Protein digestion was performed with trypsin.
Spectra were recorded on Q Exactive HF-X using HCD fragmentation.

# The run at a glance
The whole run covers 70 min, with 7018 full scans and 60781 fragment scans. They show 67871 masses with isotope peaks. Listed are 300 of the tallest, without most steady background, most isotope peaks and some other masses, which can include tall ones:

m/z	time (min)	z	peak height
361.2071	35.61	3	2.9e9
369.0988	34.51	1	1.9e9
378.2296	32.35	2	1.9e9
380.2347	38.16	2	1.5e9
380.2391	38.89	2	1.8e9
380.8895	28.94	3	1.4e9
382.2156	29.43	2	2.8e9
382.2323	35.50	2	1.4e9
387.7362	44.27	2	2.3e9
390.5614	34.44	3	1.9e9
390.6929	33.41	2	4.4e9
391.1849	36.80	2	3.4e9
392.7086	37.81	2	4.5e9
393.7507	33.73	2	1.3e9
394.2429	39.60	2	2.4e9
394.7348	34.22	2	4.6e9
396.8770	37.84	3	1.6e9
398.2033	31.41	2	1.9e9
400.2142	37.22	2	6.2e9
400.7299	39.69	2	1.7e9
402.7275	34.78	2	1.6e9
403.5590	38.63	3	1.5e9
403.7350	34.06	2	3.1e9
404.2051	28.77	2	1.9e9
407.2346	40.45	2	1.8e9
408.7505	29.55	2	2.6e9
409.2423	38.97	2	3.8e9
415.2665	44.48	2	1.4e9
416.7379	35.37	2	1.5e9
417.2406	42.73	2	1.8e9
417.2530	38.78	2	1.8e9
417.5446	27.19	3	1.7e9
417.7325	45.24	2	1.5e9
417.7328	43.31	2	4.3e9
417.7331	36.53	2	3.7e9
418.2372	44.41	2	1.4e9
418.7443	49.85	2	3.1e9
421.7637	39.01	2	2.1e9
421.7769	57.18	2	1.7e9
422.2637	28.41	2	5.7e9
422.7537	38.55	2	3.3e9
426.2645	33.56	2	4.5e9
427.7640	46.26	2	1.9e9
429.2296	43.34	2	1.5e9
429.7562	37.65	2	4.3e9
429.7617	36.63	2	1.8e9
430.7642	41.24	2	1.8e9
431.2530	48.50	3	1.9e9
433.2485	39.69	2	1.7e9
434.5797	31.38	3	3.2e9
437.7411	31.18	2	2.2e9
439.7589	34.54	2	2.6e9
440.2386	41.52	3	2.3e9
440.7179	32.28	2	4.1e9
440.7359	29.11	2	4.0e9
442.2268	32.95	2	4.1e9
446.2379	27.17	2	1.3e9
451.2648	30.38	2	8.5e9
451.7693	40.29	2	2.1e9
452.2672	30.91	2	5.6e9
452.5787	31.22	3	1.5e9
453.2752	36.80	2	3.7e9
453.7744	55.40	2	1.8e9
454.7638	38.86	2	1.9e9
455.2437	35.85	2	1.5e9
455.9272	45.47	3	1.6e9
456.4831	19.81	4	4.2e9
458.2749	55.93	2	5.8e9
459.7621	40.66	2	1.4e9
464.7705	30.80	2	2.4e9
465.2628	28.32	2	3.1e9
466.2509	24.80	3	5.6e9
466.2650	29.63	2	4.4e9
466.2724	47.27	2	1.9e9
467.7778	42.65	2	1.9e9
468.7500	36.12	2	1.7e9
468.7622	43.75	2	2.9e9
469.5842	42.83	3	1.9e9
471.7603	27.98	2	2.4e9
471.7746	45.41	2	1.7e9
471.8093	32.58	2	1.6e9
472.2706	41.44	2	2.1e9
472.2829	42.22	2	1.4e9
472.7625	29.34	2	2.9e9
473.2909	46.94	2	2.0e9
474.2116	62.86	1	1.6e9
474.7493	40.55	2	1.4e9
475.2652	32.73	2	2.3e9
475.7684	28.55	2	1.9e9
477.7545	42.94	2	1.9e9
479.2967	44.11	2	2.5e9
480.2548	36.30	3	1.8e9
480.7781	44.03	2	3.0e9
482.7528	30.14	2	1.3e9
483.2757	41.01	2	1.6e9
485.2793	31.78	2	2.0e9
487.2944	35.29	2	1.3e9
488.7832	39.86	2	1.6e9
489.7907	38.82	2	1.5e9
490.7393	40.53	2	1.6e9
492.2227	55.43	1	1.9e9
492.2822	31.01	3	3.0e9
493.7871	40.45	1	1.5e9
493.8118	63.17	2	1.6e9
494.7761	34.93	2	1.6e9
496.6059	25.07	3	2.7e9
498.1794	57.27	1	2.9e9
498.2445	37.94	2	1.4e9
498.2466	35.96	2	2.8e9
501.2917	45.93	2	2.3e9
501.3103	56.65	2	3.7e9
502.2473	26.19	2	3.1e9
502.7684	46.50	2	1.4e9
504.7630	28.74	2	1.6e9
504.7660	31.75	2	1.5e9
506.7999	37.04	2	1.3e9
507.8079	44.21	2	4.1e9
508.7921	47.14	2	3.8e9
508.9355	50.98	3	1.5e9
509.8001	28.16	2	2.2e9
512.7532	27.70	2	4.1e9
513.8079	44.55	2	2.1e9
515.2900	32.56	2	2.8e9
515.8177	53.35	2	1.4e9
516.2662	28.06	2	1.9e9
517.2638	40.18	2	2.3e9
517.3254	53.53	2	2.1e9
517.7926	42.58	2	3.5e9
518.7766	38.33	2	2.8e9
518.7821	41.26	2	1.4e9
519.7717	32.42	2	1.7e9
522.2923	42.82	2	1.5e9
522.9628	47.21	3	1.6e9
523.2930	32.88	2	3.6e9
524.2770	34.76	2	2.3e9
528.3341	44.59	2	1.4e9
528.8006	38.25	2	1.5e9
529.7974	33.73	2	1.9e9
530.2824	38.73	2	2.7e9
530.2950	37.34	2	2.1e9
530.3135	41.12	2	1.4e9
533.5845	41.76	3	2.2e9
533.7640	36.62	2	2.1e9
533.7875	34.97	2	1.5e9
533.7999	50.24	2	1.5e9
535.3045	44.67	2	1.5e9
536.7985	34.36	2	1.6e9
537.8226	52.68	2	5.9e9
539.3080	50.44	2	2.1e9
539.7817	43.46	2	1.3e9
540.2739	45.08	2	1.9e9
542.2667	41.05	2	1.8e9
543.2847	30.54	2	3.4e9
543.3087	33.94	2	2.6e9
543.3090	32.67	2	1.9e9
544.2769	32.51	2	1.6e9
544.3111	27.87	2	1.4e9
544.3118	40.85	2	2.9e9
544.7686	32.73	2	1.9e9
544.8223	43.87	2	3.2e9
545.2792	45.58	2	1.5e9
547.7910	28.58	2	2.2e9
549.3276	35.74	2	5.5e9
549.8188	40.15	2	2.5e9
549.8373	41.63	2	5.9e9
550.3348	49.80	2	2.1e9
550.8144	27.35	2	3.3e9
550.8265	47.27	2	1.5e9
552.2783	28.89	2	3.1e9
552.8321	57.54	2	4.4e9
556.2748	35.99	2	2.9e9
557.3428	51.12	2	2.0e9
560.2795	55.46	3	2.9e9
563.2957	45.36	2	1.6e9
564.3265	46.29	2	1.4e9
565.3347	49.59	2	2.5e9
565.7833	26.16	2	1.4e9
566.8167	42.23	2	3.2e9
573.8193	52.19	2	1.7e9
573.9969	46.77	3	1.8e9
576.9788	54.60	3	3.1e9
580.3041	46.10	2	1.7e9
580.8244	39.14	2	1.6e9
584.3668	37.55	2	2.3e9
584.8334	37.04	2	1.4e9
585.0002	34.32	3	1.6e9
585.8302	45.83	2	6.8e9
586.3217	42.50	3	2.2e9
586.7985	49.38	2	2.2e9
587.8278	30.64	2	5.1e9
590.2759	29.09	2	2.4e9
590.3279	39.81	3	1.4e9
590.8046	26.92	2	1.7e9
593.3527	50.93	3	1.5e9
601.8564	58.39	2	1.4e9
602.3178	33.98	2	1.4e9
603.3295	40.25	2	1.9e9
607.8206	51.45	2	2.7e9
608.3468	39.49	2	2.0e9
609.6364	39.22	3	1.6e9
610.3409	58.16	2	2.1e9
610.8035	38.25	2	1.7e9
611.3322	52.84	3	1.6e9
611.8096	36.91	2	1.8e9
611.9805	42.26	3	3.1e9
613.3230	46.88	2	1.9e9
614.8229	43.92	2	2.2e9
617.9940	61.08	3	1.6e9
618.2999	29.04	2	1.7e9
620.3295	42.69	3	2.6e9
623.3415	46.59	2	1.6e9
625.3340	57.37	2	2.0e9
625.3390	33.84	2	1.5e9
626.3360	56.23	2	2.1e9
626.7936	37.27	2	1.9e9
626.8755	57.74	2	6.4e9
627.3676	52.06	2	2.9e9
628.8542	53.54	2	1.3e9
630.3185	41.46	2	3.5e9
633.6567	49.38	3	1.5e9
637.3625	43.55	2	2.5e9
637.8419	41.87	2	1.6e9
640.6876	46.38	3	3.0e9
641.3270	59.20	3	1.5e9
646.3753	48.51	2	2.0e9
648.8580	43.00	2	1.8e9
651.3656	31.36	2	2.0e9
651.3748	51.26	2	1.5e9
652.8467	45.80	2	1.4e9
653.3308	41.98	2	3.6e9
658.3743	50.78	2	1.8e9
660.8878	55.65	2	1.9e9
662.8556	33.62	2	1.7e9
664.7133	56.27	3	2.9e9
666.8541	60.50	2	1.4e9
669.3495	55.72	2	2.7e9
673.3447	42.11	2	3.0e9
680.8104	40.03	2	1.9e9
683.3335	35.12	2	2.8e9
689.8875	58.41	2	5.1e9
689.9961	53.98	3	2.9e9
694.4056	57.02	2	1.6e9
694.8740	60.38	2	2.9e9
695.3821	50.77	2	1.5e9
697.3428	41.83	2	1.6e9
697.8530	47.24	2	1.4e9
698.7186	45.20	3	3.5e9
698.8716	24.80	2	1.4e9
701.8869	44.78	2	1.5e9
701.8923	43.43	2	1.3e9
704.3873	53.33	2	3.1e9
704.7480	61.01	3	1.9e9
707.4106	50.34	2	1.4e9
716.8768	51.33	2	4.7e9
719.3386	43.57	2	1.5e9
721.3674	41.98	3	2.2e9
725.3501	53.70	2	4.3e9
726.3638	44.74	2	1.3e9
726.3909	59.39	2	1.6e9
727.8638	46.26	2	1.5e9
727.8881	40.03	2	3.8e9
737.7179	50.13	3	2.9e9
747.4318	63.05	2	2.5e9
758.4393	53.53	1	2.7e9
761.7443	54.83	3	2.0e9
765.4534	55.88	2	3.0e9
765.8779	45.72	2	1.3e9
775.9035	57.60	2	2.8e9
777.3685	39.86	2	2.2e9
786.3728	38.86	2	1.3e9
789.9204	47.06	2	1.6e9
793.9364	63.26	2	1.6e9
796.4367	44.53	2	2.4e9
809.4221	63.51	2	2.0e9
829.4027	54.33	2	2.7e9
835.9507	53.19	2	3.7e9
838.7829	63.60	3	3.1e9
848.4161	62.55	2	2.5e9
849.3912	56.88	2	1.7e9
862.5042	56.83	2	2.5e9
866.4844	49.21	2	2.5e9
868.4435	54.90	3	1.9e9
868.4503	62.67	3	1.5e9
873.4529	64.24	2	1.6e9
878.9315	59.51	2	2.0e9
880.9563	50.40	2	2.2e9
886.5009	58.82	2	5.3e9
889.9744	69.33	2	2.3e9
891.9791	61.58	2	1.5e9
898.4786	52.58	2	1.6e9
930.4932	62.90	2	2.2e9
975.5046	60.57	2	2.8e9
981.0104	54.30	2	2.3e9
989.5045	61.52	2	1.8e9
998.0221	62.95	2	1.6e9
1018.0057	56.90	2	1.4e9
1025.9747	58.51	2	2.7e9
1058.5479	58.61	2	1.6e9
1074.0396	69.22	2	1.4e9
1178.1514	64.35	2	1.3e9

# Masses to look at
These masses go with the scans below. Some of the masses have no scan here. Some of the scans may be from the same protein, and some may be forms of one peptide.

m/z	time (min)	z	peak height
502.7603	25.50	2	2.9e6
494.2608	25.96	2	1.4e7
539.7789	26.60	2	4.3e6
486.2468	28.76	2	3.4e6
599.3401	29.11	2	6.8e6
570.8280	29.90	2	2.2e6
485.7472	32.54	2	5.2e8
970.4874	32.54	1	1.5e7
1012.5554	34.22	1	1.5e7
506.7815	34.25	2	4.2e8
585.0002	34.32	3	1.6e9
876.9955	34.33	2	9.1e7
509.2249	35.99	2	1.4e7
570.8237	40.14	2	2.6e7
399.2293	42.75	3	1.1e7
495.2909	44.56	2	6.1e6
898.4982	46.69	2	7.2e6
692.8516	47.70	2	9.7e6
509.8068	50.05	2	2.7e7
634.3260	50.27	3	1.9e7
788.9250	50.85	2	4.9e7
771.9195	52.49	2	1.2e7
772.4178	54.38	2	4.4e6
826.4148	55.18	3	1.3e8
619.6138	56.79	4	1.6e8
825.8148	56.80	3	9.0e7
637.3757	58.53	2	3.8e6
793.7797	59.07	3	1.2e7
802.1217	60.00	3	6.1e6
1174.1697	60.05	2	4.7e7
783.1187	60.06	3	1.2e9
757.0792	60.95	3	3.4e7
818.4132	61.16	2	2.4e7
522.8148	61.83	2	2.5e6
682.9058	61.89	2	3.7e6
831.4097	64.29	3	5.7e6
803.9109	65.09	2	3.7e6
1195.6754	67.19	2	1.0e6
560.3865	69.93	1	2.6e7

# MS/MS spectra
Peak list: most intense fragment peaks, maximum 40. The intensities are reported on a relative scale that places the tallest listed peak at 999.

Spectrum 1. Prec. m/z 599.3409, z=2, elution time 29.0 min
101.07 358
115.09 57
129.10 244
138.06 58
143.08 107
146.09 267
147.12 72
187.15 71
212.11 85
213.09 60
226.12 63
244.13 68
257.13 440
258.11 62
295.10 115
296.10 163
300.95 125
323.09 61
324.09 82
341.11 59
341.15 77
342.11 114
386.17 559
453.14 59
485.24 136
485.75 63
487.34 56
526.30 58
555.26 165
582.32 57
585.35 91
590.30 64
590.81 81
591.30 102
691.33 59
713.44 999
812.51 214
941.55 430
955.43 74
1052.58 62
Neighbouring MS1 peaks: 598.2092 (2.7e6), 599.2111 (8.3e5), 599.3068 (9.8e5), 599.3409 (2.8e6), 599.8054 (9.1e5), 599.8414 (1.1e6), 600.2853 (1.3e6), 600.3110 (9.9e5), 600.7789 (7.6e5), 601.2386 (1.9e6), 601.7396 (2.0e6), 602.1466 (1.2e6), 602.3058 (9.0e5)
Top candidate: (cam)-AQEVPEAIRK
Assignment confidence: 70%
Source protein: Small ribosomal subunit protein uS5 (rpsE, A0AB35FZU4), if the peptide is right
Fragment assignments: 713.44 (y6), 386.17 (b3), 257.13 (b2), 941.55 (y8), 101.07 (a1), 129.10 (y1-H2O), 812.51 (y7), 485.24 (b4), 147.12 (y1), 258.11 (internal QE), 1052.58 (y9-NH3), 526.30 (y9-H2O 2+), 487.34 (y4)

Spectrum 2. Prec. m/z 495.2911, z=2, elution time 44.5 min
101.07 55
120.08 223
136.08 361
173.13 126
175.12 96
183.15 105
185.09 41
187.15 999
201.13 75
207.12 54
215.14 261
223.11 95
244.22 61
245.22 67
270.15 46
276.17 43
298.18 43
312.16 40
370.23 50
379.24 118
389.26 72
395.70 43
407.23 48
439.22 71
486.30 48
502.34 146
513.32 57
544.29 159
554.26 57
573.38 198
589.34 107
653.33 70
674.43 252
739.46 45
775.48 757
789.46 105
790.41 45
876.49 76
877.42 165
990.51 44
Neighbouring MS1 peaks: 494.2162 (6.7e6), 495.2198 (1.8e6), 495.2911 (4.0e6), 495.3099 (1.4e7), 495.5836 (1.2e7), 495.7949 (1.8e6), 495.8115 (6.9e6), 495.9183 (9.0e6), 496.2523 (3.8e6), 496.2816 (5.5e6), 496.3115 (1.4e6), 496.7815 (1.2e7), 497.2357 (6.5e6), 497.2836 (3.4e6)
Top candidate: LSSLSLVDR
Assignment confidence: 90%
Source protein: PadR family transcriptional regulator (KII88_06115, A0AB35G0A9)
Fragment assignments: 173.13 (a2), 589.34 (y5), 789.46 (y7), 876.49 (y8), 201.13 (b2), 270.15 (b3-H2O)

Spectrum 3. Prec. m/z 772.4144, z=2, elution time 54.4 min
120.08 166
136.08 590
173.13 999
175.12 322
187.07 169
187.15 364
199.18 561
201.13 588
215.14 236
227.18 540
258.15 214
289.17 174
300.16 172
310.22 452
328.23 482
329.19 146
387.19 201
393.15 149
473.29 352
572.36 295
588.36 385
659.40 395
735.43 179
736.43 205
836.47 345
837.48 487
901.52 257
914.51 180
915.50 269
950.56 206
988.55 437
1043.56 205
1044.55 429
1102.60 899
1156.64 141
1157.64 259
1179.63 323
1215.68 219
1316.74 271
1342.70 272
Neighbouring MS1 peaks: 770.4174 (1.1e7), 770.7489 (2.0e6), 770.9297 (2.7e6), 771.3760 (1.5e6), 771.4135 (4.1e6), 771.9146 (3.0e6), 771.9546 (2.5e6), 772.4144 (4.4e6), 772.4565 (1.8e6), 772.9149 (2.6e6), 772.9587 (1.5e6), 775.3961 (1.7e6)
Top candidate: SLGELEEN(deam)VVAINR
Assignment confidence: 75%
Lower-ranked matches: SLGELEENVVAINR selected as M+1 (15%)
The 1 Da shift has two readings: isotope or deamidation.
Source protein: Small ribosomal subunit protein uS5 (rpsE, A0AB35FZU4)
Fragment assignments, assuming the first: 173.13 (a2), 201.13 (b2), 1044.55 (y9), 473.29 (y4), 175.12 (y1), 572.36 (y5), 915.50 (y8), 1157.64 (y10), 258.15 (b3), 387.19 (b4), 289.17 (y2), 300.16 (internal LGE)

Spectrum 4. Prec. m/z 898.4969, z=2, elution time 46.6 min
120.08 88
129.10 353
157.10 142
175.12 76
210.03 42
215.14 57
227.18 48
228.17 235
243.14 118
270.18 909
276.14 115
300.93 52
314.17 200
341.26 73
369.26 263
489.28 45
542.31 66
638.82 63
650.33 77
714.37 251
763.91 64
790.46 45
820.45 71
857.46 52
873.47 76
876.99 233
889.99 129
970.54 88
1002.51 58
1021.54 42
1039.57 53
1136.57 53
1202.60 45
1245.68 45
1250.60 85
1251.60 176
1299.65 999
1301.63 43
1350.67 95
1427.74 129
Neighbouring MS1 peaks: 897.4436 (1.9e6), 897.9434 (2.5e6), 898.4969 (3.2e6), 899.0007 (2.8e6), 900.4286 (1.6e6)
Top candidate: (carb)-ILVKPAEEGSGVAAGGAAR
Assignment confidence: 35%
Source protein: Small ribosomal subunit protein uS5 (rpsE, A0AB35FZU4), if the peptide is right
Fragment assignments: 1299.65 (y15), 270.18 (b2), 129.10 (a1), 369.26 (b3), 714.37 (y16 2+), 228.17 (internal VK), 157.10 (b1), 889.99 (precursor-NH3 2+), 1427.74 (y16), 650.33 (y15 2+), 873.47 (y11), 175.12 (y1), 341.26 (a3), 820.45 (y18 2+), 763.91 (y17 2+), 1002.51 (y12), 1202.60 (y14)

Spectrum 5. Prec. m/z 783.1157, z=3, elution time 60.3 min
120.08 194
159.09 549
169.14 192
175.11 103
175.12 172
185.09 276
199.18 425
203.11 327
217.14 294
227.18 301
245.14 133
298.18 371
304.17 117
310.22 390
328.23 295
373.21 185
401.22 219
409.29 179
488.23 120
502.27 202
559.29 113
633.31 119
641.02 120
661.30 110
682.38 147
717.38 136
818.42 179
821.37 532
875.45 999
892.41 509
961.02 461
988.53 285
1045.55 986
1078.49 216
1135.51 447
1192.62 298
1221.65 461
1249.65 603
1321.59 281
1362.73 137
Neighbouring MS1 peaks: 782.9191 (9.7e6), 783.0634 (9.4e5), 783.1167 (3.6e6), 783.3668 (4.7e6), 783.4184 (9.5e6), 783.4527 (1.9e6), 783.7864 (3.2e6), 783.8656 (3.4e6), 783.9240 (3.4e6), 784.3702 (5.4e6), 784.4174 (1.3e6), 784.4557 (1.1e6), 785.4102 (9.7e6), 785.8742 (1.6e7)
Top candidate: LITVPTVSTTIPHDVLGVWGGGK
Assignment confidence: 60%
Source protein: Small ribosomal subunit protein uS5 (rpsE, A0AB35FZU4), if the peptide is right
Fragment assignments: 159.09 (imm W), 961.02 (y19 2+), 1221.65 (y12), 199.18 (a2), 310.22 (b3-H2O), 227.18 (b2), 328.23 (b3), 409.29 (b4-H2O)

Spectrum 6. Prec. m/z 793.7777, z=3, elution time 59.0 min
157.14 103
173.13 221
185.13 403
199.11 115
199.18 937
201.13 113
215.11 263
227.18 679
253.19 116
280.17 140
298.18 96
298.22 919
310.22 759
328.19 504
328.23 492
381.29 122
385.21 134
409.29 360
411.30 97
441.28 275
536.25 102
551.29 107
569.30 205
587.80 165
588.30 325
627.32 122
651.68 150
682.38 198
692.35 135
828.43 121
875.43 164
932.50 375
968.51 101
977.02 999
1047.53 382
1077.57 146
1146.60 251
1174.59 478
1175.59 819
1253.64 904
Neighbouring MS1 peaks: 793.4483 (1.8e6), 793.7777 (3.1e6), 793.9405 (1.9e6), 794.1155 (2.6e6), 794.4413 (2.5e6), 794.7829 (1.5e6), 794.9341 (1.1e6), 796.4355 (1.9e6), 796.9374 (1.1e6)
Top candidate: LITVPTVSTTIPHDVLGVW(diox)GGGK
Assignment confidence: 35%
Source protein: Small ribosomal subunit protein uS5 (rpsE, A0AB35FZU4), if the peptide is right
Fragment assignments: 977.02 (y19 2+), 199.18 (a2), 1253.64 (y12), 310.22 (b3-H2O), 227.18 (b2), 328.19 (internal DVL), 328.23 (b3), 409.29 (b4-H2O), 215.11 (internal DV), 173.13 (internal TV-CO), 280.17 (internal TVP-H2O), 692.35 (y7), 385.21 (internal PTVS), 627.32 (y12 2+), 828.43 (y16 2+), 199.11 (internal PT), 201.13 (internal TV), 536.25 (y5), 968.51 (y19-NH3 2+), 298.18 (internal TVP)

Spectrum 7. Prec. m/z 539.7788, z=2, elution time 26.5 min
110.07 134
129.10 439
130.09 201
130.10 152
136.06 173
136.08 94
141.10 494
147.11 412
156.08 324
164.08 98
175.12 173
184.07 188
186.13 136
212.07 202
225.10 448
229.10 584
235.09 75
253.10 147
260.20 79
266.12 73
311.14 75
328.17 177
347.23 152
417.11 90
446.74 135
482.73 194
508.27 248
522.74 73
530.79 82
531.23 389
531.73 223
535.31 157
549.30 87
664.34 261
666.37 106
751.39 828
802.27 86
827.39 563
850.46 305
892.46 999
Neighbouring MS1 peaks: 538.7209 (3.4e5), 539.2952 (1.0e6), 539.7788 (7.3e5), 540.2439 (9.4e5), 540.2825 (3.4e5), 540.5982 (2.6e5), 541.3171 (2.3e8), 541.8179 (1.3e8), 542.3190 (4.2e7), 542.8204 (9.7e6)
Top candidate: NNVSESTSIK
Assignment confidence: 99%
Source protein: Cell wall anchor protein (KII88_04545, A0AB35FZJ3)
Fragment assignments: 751.39 (y7), 229.10 (b2), 129.10 (y1-H2O), 147.11 (y1), 850.46 (y8), 212.07 (b2-NH3), 130.09 (y1-NH3), 328.17 (b3), 535.31 (y5), 347.23 (y3), 260.20 (y2), 311.14 (b3-NH3)

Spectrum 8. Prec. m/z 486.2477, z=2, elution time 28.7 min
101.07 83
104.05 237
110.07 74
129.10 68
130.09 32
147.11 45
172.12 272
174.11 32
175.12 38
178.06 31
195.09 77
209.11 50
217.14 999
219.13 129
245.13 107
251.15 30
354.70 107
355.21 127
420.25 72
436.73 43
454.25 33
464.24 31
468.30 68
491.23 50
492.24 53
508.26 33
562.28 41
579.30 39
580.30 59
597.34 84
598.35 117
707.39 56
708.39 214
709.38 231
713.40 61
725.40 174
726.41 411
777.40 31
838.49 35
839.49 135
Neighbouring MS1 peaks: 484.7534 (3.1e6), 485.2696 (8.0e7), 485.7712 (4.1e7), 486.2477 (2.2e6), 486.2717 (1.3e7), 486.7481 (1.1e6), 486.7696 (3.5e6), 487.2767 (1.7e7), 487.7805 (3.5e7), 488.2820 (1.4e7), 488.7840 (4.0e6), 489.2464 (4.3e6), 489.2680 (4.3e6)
Top candidate: GHM(ox)DLLNR
Assignment confidence: 85%
Source protein: histidine kinase (KII88_01640, A0AB35FX45)
Fragment assignments: 104.05 (imm M), 195.09 (b2), 110.07 (imm H), 175.12 (y1), 777.40 (y6)

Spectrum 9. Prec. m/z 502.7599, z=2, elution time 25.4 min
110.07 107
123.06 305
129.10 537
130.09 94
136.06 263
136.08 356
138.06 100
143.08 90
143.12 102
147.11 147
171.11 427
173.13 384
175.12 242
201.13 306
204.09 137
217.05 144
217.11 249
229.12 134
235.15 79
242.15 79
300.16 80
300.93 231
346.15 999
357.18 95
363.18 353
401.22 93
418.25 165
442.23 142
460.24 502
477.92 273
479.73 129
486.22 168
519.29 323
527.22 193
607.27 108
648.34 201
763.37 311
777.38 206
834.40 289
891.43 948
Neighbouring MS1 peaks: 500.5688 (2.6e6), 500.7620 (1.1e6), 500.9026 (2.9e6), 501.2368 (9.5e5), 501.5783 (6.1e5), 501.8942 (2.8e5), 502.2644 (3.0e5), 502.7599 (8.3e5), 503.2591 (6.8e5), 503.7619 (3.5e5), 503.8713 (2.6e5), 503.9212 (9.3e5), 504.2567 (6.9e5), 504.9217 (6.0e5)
Top candidate: IGADETATAR
Assignment confidence: 99%
Source protein: HD domain-containing protein (KII88_08740, A0AB35G1N3)
Fragment assignments: 891.43 (y9), 171.11 (b2), 519.29 (y5), 763.37 (y7), 834.40 (y8), 175.12 (y1), 648.34 (y6), 486.22 (b5), 418.25 (y4), 143.12 (a2), 357.18 (b4), 401.22 (y4-NH3), 242.15 (b3)

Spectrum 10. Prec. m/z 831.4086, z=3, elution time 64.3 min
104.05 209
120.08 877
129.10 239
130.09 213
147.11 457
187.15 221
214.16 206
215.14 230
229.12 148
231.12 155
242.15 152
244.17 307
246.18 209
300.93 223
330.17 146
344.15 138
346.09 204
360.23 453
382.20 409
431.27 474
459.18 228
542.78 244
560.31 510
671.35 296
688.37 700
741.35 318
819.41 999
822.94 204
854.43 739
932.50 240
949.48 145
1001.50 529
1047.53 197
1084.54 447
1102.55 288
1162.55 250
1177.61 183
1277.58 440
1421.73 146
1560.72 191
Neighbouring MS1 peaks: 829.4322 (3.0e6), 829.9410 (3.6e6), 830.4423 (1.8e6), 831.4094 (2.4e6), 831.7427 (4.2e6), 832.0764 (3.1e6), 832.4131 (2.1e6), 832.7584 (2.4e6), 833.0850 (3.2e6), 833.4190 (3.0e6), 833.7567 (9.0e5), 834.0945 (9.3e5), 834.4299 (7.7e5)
Top candidate: MIHPDFIFTLDDDLMQEANVK
Assignment confidence: 99%
Source protein: histidine kinase (KII88_01640, A0AB35FX45)
Fragment assignments: 819.41 (y7), 120.08 (imm F), 854.43 (b7), 688.37 (y6), 1001.50 (b8), 560.31 (y5), 431.27 (y4), 147.11 (y1), 360.23 (y3), 1084.54 (b9-H2O), 1277.58 (y11), 382.20 (b3), 741.35 (b6), 671.35 (y6-NH3), 1102.55 (b9), 1162.55 (y10), 542.78 (b9-H2O 2+), 932.50 (y8), 129.10 (y1-H2O), 215.14 (internal TL), 459.18 (internal LDDD), 187.15 (internal TL-CO), 130.09 (y1-NH3), 104.05 (imm M), 246.18 (y2), 346.09 (internal DDD), 1047.53 (y9), 1560.72 (b13), 229.12 (internal LD), 330.17 (internal TLD), 344.15 (internal LDD)

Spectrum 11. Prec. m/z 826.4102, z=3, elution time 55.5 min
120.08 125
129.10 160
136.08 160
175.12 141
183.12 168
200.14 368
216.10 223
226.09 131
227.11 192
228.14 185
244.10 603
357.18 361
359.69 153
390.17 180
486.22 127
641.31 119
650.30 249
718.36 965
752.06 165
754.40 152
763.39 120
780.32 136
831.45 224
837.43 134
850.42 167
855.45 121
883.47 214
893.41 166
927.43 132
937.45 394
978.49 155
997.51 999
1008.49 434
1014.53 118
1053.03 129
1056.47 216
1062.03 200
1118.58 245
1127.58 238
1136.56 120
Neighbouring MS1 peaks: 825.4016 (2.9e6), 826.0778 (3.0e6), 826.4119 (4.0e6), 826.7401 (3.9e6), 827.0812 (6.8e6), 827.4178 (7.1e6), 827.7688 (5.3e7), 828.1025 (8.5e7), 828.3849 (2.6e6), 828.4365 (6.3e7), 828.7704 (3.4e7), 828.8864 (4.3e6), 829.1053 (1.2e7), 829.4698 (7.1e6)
Top candidate: WGKDEPDVLNDSIASSLSEMQR
Assignment confidence: 90%
Source protein: histidine kinase (KII88_01640, A0AB35FX45)
Fragment assignments: 1008.49 (y9), 937.45 (y8), 650.30 (y5), 850.42 (y7), 175.12 (y1), 927.43 (b8), 763.39 (y6)
Probably co-isolated: AFHDGLLTLQDESAM(ox)LPVESMR, 3+, precursor 826.07. Ions: 641.31 (b6), 718.36 (y6), 754.40 (b7), 831.45 (y7), 855.45 (b8), 978.49 (y8), 1136.56 (y10)

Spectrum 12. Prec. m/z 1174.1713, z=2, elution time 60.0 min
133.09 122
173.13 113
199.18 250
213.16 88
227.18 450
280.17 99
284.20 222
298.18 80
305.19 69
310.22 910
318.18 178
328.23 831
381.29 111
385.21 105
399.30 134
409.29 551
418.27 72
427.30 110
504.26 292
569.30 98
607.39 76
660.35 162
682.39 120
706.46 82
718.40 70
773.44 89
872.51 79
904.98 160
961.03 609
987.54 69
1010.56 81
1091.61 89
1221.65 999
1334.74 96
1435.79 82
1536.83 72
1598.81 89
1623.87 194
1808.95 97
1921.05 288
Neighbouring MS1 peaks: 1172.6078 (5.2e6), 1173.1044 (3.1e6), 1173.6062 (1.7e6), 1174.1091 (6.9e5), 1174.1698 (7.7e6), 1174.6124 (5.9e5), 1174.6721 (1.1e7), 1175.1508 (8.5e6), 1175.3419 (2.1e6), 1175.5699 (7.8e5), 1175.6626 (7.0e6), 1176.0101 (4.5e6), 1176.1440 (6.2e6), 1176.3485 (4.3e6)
Top candidate: LITVPTVSTTIPHDVLGVWGGGK
Assignment confidence: 99%
Source protein: Small ribosomal subunit protein uS5 (rpsE, A0AB35FZU4)
Fragment assignments: 1221.65 (y12), 310.22 (b3-H2O), 328.23 (b3), 961.03 (y19 2+), 409.29 (b4-H2O), 227.18 (b2), 504.26 (y5), 1921.05 (y19), 199.18 (a2), 1623.87 (y16), 318.18 (y4), 660.35 (y7), 399.30 (a4), 427.30 (b4), 385.21 (internal PTVS), 280.17 (internal TVP-H2O), 1334.74 (y13), 773.44 (y8), 213.16 (internal VL), 706.46 (b7-H2O), 1435.79 (y14), 1010.56 (y20 2+), 298.18 (internal TVP), 872.51 (y9), 607.39 (b6-H2O), 1536.83 (y15), 718.40 (y14 2+), 987.54 (y10)

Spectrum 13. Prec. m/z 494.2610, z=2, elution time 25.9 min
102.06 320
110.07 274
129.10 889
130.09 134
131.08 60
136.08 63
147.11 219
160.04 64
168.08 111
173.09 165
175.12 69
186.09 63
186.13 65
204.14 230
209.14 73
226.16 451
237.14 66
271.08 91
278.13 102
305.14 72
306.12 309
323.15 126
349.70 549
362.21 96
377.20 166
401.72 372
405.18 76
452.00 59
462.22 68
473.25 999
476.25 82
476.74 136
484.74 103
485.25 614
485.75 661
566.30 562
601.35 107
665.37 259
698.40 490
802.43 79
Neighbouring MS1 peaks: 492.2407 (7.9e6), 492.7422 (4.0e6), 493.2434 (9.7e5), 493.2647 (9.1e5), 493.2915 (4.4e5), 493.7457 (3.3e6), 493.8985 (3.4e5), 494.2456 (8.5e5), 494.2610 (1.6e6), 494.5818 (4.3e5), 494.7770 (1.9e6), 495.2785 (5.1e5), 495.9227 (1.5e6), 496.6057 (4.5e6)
Top candidate: QGHVGFGTGK
Assignment confidence: 99%
Source protein: Small ribosomal subunit protein uS5 (rpsE, A0AB35FZU4)
Fragment assignments: 129.10 (y1-H2O), 485.75 (precursor-NH3 2+), 485.25 (precursor-H2O 2+), 566.30 (y6), 401.72 (y8 2+), 306.12 (b3-NH3), 110.07 (imm H), 665.37 (y7), 204.14 (y2), 147.11 (y1), 130.09 (y1-NH3), 323.15 (b3), 168.08 (b2-H2O), 362.21 (y4), 802.43 (y8), 209.14 (internal HV-CO), 305.14 (b3-H2O), 462.22 (b5-NH3), 237.14 (internal HV), 186.13 (y2-H2O), 186.09 (b2)

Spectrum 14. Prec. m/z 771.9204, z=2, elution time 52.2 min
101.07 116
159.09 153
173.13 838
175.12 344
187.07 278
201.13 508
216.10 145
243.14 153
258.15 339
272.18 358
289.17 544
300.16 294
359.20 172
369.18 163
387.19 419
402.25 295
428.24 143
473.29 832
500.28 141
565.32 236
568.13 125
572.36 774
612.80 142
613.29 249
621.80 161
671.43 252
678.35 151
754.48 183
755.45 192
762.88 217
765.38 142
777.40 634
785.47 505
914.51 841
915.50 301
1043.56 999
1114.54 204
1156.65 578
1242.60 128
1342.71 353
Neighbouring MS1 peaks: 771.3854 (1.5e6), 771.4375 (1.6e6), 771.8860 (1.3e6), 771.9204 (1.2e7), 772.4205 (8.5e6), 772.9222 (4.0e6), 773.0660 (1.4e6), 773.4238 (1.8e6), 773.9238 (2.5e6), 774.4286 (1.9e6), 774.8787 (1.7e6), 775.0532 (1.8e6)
Top candidate: SLGELEENVVAINR
Assignment confidence: 99%
Source protein: Small ribosomal subunit protein uS5 (rpsE, A0AB35FZU4)
Fragment assignments: 1043.56 (y9), 173.13 (a2), 473.29 (y4), 572.36 (y5), 1156.65 (y10), 289.17 (y2), 201.13 (b2), 785.47 (y7), 387.19 (b4), 1342.71 (y12), 175.12 (y1), 258.15 (b3), 402.25 (y3), 300.16 (internal LGE), 187.07 (internal GE), 671.43 (y6), 359.20 (a4), 369.18 (b4-H2O), 243.14 (internal EL), 500.28 (b5)

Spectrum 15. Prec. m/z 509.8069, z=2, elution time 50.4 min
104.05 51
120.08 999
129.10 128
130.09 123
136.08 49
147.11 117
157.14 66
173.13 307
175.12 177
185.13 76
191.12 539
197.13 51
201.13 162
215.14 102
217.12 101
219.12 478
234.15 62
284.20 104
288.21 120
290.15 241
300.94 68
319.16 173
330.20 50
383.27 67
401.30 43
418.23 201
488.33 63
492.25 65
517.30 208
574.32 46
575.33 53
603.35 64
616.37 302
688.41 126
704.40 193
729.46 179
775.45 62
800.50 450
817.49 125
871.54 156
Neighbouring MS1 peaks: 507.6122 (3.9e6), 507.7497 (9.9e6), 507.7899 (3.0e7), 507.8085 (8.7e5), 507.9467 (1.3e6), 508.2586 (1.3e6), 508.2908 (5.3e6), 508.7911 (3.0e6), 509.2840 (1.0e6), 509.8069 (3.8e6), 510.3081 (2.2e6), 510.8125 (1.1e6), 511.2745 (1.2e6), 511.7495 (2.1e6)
Top candidate: FAALVVVGDK
Assignment confidence: 99%
Source protein: Small ribosomal subunit protein uS5 (rpsE, A0AB35FZU4)
Fragment assignments: 120.08 (imm F), 191.12 (a2), 219.12 (b2), 800.50 (y8), 616.37 (y6), 290.15 (b3), 517.30 (y5), 418.23 (y4), 729.46 (y7), 319.16 (y3), 871.54 (y9), 129.10 (y1-H2O), 130.09 (y1-NH3), 147.11 (y1), 284.20 (internal ALV), 185.13 (internal AL), 383.27 (internal ALVV), 157.14 (internal AL-CO)

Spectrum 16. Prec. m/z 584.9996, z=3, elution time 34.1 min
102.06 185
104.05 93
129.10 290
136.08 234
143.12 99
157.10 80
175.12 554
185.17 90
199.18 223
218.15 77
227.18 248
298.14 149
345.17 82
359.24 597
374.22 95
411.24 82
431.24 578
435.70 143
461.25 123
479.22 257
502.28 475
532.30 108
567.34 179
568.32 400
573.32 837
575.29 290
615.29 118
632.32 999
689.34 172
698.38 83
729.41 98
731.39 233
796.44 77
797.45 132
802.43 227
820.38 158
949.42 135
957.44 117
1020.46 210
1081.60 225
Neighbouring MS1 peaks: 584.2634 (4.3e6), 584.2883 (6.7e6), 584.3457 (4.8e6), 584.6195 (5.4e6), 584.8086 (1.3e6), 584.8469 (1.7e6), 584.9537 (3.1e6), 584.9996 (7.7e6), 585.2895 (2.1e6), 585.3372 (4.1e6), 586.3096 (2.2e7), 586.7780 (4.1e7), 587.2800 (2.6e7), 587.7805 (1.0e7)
Top candidate: ILVKPAEEGSGVAAGGAAR
Assignment confidence: 90%
Source protein: Small ribosomal subunit protein uS5 (rpsE, A0AB35FZU4)
Fragment assignments: 573.32 (y7), 431.24 (y5), 175.12 (y1), 502.28 (y6), 227.18 (b2), 1081.60 (b11), 199.18 (a2), 102.06 (imm E), 298.14 (internal PAE), 532.30 (b11-H2O 2+), 729.41 (y9), 374.22 (y4)
Probably co-isolated: KGEM(ox)INMEAVGNGQTR, 3+, precursor 584.29. Ions: 461.25 (y4), 575.29 (b5), 632.32 (y6), 689.34 (b6), 731.39 (y7), 802.43 (y8), 820.38 (b7), 949.42 (b8), 1020.46 (b9)

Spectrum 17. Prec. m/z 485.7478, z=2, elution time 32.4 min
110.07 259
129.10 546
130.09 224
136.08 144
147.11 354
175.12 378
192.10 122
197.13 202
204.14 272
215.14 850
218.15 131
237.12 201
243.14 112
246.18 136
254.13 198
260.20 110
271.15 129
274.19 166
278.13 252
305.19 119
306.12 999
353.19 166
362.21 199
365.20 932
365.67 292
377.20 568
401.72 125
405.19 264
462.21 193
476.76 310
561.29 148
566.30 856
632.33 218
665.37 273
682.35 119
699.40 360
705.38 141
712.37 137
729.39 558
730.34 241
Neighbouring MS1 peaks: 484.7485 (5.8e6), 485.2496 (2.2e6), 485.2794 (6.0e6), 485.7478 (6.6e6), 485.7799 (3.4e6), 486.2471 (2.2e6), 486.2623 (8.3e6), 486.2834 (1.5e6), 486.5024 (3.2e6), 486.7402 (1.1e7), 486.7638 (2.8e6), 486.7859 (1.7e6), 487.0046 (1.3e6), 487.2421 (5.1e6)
Relative to scan 13, the neutral mass is about 17.03 Da lighter. The peaks in common include scan 13's y1, y2, y4, y6, y7 and y8 2+. Shifted by that mass: that scan's b3 to 306.12.
Top candidate: (pyro)-QGHVGFGTGK
Assignment confidence: 99%
Source protein: Small ribosomal subunit protein uS5 (rpsE, A0AB35FZU4)
Fragment assignments: 306.12 (b3), 566.30 (y6), 377.20 (a4), 129.10 (y1-H2O), 147.11 (y1), 665.37 (y7), 204.14 (y2), 405.19 (b4), 110.07 (imm H), 278.13 (a3), 130.09 (y1-NH3), 362.21 (y4), 462.21 (b5), 401.72 (y8 2+), 305.19 (y3)

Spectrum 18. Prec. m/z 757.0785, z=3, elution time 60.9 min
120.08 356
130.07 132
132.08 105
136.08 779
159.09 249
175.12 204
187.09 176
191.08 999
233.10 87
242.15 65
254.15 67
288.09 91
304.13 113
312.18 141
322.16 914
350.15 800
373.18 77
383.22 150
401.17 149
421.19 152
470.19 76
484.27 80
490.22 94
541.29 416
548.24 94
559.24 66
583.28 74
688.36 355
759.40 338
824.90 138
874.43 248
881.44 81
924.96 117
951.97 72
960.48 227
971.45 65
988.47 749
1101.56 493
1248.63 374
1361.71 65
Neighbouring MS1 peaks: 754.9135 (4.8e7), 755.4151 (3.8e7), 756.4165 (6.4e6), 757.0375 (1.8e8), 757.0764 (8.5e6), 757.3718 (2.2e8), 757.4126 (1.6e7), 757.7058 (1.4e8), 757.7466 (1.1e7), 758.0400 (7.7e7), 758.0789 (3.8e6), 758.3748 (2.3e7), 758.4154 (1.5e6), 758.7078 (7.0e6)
Top candidate: LQSLIAAQQQFVSDVSHELR
Assignment confidence: 60%
Source protein: histidine kinase (KII88_01640, A0AB35FX45), if the peptide is right
Fragment assignments: 120.08 (imm F), 175.12 (y1), 242.15 (b2)

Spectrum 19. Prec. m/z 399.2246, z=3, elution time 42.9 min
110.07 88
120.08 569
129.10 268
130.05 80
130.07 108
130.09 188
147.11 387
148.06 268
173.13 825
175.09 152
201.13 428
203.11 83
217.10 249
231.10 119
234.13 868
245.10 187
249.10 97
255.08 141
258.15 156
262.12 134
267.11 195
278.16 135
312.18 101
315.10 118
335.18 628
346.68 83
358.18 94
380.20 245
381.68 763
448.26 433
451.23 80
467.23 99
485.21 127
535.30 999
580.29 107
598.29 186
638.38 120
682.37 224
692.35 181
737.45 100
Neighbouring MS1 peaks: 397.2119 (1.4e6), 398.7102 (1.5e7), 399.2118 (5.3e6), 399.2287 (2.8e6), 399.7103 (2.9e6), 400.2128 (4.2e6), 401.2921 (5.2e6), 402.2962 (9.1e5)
Top candidate: DITEVGGLVHR
Assignment confidence: 90%
Source protein: histidine kinase (KII88_01640, A0AB35FX45)
Fragment assignments: 201.13 (a2), 638.38 (y6), 312.18 (y2), 737.45 (y7), 110.07 (imm H)

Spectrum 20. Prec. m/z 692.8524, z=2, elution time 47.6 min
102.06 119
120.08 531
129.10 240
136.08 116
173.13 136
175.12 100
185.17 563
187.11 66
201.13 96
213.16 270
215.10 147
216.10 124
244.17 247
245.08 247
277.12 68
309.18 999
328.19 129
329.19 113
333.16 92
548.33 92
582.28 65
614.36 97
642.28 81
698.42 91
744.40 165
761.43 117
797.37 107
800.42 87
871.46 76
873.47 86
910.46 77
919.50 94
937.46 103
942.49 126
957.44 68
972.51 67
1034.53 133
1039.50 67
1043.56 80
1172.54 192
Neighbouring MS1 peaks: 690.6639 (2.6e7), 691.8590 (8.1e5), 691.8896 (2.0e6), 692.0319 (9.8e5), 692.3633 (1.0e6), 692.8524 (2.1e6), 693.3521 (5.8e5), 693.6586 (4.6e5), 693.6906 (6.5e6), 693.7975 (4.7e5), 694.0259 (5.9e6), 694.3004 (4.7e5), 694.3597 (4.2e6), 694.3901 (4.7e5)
Top candidate: LVSQLMAHEIED
Assignment confidence: 90%
Source protein: UPF0122 protein KII88_03040 (KII88_03040, A0AB35FYT0)
Fragment assignments: 185.17 (a2), 213.16 (b2), 245.08 (y2-H2O), 1172.54 (y10), 102.06 (imm E), 642.28 (y5), 957.44 (y8)

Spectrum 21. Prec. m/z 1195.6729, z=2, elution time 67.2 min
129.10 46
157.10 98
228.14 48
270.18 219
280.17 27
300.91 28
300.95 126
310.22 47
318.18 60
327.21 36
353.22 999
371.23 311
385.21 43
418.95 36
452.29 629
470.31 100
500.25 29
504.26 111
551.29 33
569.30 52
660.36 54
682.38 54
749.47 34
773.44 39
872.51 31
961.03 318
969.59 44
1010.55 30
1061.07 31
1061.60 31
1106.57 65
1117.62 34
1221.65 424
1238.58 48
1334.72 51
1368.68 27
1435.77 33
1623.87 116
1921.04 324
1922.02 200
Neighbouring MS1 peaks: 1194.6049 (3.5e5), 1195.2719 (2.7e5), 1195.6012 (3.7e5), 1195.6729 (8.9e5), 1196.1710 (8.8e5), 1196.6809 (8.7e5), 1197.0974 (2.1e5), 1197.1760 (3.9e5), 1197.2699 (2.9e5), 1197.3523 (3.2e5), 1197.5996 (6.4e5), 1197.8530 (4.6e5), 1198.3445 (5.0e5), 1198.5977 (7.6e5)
Against scan 12, this peptide measures about 43.00 Da heavier. The peaks in common include that scan's y7, y8, y9, y12, y16, y19, y19 2+ and y20 2+. Shifted by that mass: scan 12's b2 to 270.18, b3 to 371.23.
Top candidate: (carb)-LITVPTVSTTIPHDVLGVWGGGK
Assignment confidence: 90%
Source protein: Small ribosomal subunit protein uS5 (rpsE, A0AB35FZU4)
Fragment assignments: 353.22 (b3-H2O), 452.29 (b4-H2O), 1221.65 (y12), 1921.04 (y19), 961.03 (y19 2+), 371.23 (b3), 270.18 (b2), 1623.87 (y16), 504.26 (y5), 157.10 (b1), 318.18 (y4), 660.36 (y7), 129.10 (a1), 385.21 (internal PTVS), 773.44 (y8), 1117.62 (y22 2+), 749.47 (b7-H2O), 1061.07 (y21 2+), 872.51 (y9), 1010.55 (y20 2+)

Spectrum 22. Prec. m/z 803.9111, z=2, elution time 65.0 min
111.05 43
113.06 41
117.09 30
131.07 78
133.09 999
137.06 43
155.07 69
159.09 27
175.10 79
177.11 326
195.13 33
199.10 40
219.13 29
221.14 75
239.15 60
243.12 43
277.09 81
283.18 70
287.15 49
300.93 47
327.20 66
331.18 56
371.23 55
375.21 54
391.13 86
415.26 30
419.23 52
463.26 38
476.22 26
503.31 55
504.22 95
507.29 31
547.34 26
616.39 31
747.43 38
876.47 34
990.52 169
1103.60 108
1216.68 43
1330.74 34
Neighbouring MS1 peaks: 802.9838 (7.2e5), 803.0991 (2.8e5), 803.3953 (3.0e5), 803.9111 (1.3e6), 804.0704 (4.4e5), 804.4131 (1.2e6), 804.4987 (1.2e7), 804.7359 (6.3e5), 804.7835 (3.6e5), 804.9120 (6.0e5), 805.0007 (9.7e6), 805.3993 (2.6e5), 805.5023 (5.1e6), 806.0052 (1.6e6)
Top candidate: M(ox)ENLINEMLNLTR
Assignment confidence: 99%
Source protein: histidine kinase (KII88_01640, A0AB35FX45)
Fragment assignments: 990.52 (y8), 1103.60 (y9), 504.22 (b4), 391.13 (b3), 277.09 (b2), 1216.68 (y10), 747.43 (y6), 876.47 (y7), 1330.74 (y11), 616.39 (y5), 476.22 (a4)

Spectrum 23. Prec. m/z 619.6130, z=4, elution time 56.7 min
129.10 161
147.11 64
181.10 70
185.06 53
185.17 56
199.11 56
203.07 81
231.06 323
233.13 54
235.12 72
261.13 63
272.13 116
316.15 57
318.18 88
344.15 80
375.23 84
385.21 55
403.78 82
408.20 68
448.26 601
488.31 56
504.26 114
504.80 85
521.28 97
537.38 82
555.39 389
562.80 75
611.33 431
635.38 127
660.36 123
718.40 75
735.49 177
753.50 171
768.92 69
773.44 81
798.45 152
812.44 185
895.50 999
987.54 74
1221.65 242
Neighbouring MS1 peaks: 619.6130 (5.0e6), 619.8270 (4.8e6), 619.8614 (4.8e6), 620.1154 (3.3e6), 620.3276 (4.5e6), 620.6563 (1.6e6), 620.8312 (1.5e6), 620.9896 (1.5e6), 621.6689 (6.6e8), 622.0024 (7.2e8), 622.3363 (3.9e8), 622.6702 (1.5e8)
Against scan 12, this peptide measures about 128.09 Da heavier. Shared peaks include that scan's y4, y5, y7, y8, y10, y12 and y14 2+. Shifted by that mass: that scan's b4 to 555.39 (b5 here).
Top candidate: KLITVPTVSTTIPHDVLGVWGGGK
Assignment confidence: 99%
Source protein: Small ribosomal subunit protein uS5 (rpsE, A0AB35FZU4)
Fragment assignments: 611.33 (y12 2+), 555.39 (b5), 1221.65 (y12), 812.44 (y16 2+), 735.49 (b7-H2O), 753.50 (b7), 129.10 (y1-H2O), 660.36 (y7), 504.26 (y5), 318.18 (y4), 537.38 (b5-H2O), 773.44 (y8), 718.40 (y14 2+), 562.80 (y11 2+), 987.54 (y10), 235.12 (internal PH), 181.10 (internal PT-H2O), 768.92 (y15 2+), 147.11 (y1), 199.11 (internal PT), 385.21 (internal PTVS)
Probably co-isolated: DDLPYFLVEK, 2+, precursor 619.83. Ions: 231.06 (b2), 344.15 (b3), 375.23 (y3), 488.31 (y4), 635.38 (y5), 798.45 (y6), 895.50 (y7)

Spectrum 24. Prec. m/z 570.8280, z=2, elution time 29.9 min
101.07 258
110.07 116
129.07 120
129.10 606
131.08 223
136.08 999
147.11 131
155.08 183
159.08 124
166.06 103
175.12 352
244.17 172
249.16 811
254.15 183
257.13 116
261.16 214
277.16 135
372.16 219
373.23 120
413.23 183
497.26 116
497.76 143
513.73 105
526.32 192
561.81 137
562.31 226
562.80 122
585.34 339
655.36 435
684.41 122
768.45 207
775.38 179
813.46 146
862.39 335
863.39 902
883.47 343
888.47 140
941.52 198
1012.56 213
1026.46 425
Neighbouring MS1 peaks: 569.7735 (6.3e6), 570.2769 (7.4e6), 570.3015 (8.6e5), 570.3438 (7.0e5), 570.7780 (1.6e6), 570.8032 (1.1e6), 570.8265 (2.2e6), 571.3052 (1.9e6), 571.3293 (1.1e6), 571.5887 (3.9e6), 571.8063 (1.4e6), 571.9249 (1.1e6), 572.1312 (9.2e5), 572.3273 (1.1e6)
Top candidate: KAQEVPEAIR
Assignment confidence: 99%
Source protein: Small ribosomal subunit protein uS5 (rpsE, A0AB35FZU4)
Fragment assignments: 175.12 (y1), 585.34 (y5), 101.07 (imm Q), 1012.56 (y9), 941.52 (y8), 813.46 (y7), 684.41 (y6)

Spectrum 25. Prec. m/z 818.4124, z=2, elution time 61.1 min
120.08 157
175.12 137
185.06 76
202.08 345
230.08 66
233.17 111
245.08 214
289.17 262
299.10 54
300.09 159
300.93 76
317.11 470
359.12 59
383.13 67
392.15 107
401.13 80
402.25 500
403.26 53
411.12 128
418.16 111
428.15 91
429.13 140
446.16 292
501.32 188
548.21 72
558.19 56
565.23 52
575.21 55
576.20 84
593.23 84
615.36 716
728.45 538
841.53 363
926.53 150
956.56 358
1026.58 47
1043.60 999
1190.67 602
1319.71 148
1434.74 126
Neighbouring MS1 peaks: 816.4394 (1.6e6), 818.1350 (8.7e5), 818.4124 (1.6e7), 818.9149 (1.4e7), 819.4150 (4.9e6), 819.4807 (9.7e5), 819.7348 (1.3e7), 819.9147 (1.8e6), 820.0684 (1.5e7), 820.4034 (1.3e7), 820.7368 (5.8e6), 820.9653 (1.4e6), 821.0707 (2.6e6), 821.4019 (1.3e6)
Top candidate: SNDEFSDLINVLNR
Assignment confidence: 99%
Source protein: histidine kinase (KII88_01640, A0AB35FX45)
Fragment assignments: 1043.60 (y9), 615.36 (y5), 1190.67 (y10), 728.45 (y6), 402.25 (y3), 317.11 (b3), 841.53 (y7), 956.56 (y8), 202.08 (b2), 446.16 (b4), 289.17 (y2), 245.08 (internal DE), 501.32 (y4), 300.09 (b3-NH3), 120.08 (imm F), 1319.71 (y11), 429.13 (b4-NH3), 175.12 (y1), 1434.74 (y12), 418.16 (a4), 392.15 (internal DEF), 428.15 (b4-H2O), 576.20 (b5-NH3), 593.23 (b5), 185.06 (b2-NH3), 230.08 (internal ND), 359.12 (internal NDE), 575.21 (b5-H2O), 299.10 (b3-H2O), 565.23 (a5)

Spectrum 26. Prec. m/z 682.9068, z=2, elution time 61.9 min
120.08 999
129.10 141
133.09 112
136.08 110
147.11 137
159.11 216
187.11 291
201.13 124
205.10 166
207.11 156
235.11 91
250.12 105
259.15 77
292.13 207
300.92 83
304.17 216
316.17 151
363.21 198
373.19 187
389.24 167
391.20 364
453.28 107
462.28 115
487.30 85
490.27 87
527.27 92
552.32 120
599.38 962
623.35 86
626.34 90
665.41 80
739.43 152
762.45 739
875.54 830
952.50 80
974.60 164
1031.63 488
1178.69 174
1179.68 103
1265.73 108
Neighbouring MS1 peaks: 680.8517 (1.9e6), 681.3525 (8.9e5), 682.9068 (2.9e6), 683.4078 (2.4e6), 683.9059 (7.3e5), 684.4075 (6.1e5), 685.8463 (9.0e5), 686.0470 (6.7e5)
Top candidate: VSFGVLYPLLEK
Assignment confidence: 99%
Source protein: PadR family transcriptional regulator (KII88_06115, A0AB35G0A9)
Fragment assignments: 120.08 (imm F), 599.38 (y5), 875.54 (y7), 762.45 (y6), 1031.63 (y9), 391.20 (b4), 187.11 (b2), 304.17 (internal FGV), 159.11 (a2), 292.13 (internal SFG), 363.21 (a4), 373.19 (b4-H2O), 1178.69 (y10), 389.24 (y3), 205.10 (internal FG), 974.60 (y8), 207.11 (internal SF-CO), 316.17 (b3-H2O), 129.10 (y1-H2O), 147.11 (y1), 462.28 (a5), 136.08 (imm Y), 1265.73 (y11), 453.28 (internal PLLE), 235.11 (internal SF), 490.27 (b5), 487.30 (internal LYPL)

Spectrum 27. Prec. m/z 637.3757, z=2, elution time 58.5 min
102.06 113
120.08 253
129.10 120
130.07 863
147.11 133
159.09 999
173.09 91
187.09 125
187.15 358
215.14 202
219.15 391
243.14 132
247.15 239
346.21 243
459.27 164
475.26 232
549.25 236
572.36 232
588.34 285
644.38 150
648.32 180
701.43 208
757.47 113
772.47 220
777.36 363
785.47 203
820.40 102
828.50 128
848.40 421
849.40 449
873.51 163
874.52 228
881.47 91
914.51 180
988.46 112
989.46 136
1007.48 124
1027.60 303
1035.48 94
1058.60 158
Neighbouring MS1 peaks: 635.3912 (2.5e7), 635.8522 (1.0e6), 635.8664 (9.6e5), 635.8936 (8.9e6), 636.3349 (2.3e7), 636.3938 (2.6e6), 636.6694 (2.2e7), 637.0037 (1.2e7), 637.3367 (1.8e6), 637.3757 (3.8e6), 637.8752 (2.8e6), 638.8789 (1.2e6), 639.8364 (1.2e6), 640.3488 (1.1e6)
Top candidate: FVLENVLGINR
Assignment confidence: 99%
Source protein: PadR family transcriptional regulator (KII88_06115, A0AB35G0A9)
Fragment assignments: 219.15 (a2), 1027.60 (y9), 120.08 (imm F), 247.15 (b2), 572.36 (y5), 785.47 (y7), 914.51 (y8), 459.27 (y4), 102.06 (imm E)
Probably co-isolated: RDNYVEAWTALIEAQK, 3+, precursor 636.33. Ions: 147.11 (y1), 346.21 (y3), 475.26 (y4), 549.25 (b4), 588.34 (y5), 648.32 (b5), 701.43 (y6), 772.47 (y7), 777.36 (b6), 848.40 (b7), 873.51 (y8)

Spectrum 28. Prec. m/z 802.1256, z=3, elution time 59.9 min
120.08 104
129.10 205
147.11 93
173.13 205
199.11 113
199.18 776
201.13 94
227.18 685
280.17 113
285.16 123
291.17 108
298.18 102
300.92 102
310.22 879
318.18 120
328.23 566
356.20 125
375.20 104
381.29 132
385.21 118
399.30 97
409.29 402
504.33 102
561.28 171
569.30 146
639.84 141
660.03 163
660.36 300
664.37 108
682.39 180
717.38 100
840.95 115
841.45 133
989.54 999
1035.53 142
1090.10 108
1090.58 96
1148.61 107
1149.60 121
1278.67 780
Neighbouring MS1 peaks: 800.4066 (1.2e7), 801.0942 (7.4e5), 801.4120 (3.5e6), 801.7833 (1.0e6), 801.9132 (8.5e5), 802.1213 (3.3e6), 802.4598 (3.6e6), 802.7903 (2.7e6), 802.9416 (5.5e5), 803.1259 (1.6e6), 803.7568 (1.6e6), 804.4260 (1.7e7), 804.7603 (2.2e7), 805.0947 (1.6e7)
Top candidate: no peptide assigned

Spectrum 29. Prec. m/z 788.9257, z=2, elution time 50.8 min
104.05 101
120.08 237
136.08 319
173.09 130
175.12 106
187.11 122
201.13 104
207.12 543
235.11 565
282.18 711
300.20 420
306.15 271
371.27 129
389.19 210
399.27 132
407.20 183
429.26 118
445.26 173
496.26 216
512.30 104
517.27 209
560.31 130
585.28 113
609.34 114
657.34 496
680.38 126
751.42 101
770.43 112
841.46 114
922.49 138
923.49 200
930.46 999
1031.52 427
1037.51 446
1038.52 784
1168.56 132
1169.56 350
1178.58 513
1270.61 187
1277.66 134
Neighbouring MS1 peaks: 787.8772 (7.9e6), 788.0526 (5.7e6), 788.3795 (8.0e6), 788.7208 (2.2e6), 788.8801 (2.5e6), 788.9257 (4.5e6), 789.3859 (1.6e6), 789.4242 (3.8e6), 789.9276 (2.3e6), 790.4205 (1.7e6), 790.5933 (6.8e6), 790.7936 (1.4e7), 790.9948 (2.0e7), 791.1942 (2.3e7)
Top candidate: VSIVFTPTGDADNLK
Assignment confidence: 90%
Source protein: Cell wall anchor protein (KII88_04545, A0AB35FZJ3)
Fragment assignments: 930.46 (y9), 282.18 (b3-H2O), 1178.58 (y11), 1031.52 (y10), 300.20 (b3), 120.08 (imm F), 1277.66 (y12), 399.27 (b4), 560.31 (y5), 371.27 (a4), 187.11 (b2)

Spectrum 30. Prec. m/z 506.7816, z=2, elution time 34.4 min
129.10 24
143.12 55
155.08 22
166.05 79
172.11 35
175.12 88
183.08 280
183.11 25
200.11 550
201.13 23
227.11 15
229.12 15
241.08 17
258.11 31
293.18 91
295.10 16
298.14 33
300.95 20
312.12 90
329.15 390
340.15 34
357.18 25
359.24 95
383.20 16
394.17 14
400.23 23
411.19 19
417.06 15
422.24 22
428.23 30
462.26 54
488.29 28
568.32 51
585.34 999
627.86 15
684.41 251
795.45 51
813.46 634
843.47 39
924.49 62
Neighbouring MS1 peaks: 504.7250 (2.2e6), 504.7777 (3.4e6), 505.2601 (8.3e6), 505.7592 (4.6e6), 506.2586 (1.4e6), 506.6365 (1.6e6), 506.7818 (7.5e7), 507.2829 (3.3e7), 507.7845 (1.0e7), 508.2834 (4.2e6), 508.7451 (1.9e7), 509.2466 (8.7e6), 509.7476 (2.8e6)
Against scan 24, the neutral mass is about 128.09 Da lighter. The peaks in common include scan 24's y1, y5, y6 and y7.
Top candidate: AQEVPEAIR
Assignment confidence: 99%
Source protein: Small ribosomal subunit protein uS5 (rpsE, A0AB35FZU4)
Fragment assignments: 585.34 (y5), 813.46 (y7), 200.11 (b2), 329.15 (b3), 183.08 (b2-NH3), 684.41 (y6), 359.24 (y3), 293.18 (y5 2+), 312.12 (b3-NH3), 175.12 (y1), 924.49 (y8-NH3), 462.26 (y8-H2O 2+), 568.32 (y5-NH3), 795.45 (y7-H2O), 172.11 (a2), 298.14 (internal PEA), 258.11 (internal QE), 488.29 (y4), 357.18 (internal QEV), 201.13 (internal EV-CO), 411.19 (b4-NH3), 227.11 (internal PE), 229.12 (internal EV)

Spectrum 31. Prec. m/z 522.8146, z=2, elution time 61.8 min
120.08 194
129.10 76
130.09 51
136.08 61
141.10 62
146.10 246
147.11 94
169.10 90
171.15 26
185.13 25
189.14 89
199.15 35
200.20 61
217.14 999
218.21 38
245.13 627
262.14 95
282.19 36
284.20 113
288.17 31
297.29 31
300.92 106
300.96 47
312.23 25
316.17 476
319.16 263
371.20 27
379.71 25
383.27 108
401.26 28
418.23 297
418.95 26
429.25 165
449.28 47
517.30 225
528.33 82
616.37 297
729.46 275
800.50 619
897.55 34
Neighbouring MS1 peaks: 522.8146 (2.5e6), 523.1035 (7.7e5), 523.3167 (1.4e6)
Top candidate: not identified

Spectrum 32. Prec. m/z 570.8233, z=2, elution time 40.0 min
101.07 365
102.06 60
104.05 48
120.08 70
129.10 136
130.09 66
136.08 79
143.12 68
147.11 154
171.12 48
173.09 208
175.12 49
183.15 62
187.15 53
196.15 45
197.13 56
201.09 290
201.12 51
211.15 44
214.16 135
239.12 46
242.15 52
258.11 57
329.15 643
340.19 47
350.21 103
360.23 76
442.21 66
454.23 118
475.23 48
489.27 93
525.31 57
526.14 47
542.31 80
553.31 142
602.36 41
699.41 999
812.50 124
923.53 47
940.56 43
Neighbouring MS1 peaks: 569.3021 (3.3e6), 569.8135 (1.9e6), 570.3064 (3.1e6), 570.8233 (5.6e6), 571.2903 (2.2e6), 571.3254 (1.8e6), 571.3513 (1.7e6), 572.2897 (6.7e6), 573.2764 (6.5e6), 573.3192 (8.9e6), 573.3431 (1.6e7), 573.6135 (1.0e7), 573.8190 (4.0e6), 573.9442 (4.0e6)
Top candidate: AEQIPIENVK
Assignment confidence: 99%
Source protein: histidine kinase (KII88_01640, A0AB35FX45)
Fragment assignments: 699.41 (y6), 329.15 (b3), 101.07 (imm Q), 201.09 (b2), 173.09 (a2), 147.11 (y1), 129.10 (y1-H2O), 214.16 (internal QI-CO), 812.50 (y7), 454.23 (internal PIEN), 350.21 (y6 2+), 489.27 (y4), 360.23 (y3), 130.09 (y1-NH3), 183.15 (internal IP-CO), 102.06 (imm E), 258.11 (internal EQ), 242.15 (internal QI), 340.19 (internal PIE), 923.53 (y8-NH3), 211.15 (internal IP), 940.56 (y8), 602.36 (y5)

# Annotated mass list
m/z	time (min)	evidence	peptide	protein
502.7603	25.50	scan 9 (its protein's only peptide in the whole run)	IGADETATAR	HD domain-containing protein (A0AB35G1N3) (rests on one peptide)
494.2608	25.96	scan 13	QGHVGFGTGK	rpsE
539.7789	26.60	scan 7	NNVSESTSIK	Cell wall anchor protein (A0AB35FZJ3)
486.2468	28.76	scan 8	GHM(ox)DLLNR	histidine kinase (A0AB35FX45)
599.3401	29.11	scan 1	(cam)-AQEVPEAIRK (uncertain)	rpsE, if the peptide is right
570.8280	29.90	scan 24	KAQEVPEAIR	rpsE
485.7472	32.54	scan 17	(pyro)-QGHVGFGTGK	rpsE
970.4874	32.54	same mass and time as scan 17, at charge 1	(pyro)-QGHVGFGTGK	rpsE
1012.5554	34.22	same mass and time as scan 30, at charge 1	AQEVPEAIR	rpsE
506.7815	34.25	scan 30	AQEVPEAIR	rpsE
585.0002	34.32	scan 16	ILVKPAEEGSGVAAGGAAR	rpsE
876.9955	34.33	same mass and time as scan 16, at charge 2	ILVKPAEEGSGVAAGGAAR	rpsE
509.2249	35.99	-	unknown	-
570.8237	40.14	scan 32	AEQIPIENVK	histidine kinase (A0AB35FX45)
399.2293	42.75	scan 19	DITEVGGLVHR	histidine kinase (A0AB35FX45)
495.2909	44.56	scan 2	LSSLSLVDR	PadR family transcriptional regulator (A0AB35G0A9)
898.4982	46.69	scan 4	(carb)-ILVKPAEEGSGVAAGGAAR (only a guess)	rpsE, if the peptide is right
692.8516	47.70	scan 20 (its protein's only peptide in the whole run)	LVSQLMAHEIED	UPF0122 protein KII88_03040 (A0AB35FYT0) (rests on one peptide)
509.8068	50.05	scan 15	FAALVVVGDK	rpsE
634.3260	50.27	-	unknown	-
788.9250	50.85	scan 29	VSIVFTPTGDADNLK	Cell wall anchor protein (A0AB35FZJ3)
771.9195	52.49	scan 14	SLGELEENVVAINR	rpsE
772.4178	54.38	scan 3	SLGELEEN(deam)VVAINR (uncertain)	rpsE
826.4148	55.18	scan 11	WGKDEPDVLNDSIASSLSEMQR	histidine kinase (A0AB35FX45)
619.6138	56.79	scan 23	KLITVPTVSTTIPHDVLGVWGGGK	rpsE
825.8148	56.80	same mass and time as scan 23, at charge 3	KLITVPTVSTTIPHDVLGVWGGGK	rpsE
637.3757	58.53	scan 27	FVLENVLGINR	PadR family transcriptional regulator (A0AB35G0A9)
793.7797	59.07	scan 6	LITVPTVSTTIPHDVLGVW(diox)GGGK (only a guess)	rpsE, if the peptide is right
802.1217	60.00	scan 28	unknown	-
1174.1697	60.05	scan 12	LITVPTVSTTIPHDVLGVWGGGK	rpsE
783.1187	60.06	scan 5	LITVPTVSTTIPHDVLGVWGGGK (uncertain)	rpsE, if the peptide is right
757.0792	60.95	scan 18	LQSLIAAQQQFVSDVSHELR (uncertain)	histidine kinase (A0AB35FX45), if the peptide is right
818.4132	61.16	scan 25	SNDEFSDLINVLNR	histidine kinase (A0AB35FX45)
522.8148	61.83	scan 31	unknown	-
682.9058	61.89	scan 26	VSFGVLYPLLEK	PadR family transcriptional regulator (A0AB35G0A9)
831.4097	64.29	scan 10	MIHPDFIFTLDDDLMQEANVK	histidine kinase (A0AB35FX45)
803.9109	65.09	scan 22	M(ox)ENLINEMLNLTR	histidine kinase (A0AB35FX45)
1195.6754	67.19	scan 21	(carb)-LITVPTVSTTIPHDVLGVWGGGK	rpsE
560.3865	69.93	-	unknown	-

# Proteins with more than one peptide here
- Scans 2, 26 and 27: 3 peptides of PadR family transcriptional regulator (KII88_06115, A0AB35G0A9). These scans cover residues 22-32, 34-45 and 98-106 of its 173 residues.
- Scans 3, 12, 13, 14, 15, 16, 17, 21, 23, 24 and 30: 8 peptides of Small ribosomal subunit protein uS5 (rpsE, A0AB35FZU4). These scans cover residues 9-22, 35-63 and 72-114 of its 168 residues. Scans 1, 4, 5 and 6 may belong here too.
- Scans 7 and 29: 2 peptides of Cell wall anchor protein (KII88_04545, A0AB35FZJ3). These scans cover residues 43-52 and 188-202 of its 214 residues.
- Scans 8, 10, 11, 19, 22, 25 and 32: 7 peptides of histidine kinase (KII88_01640, A0AB35FX45). These scans cover residues 110-123, 155-218 and 225-245 of its 368 residues. Scan 18 may belong here too.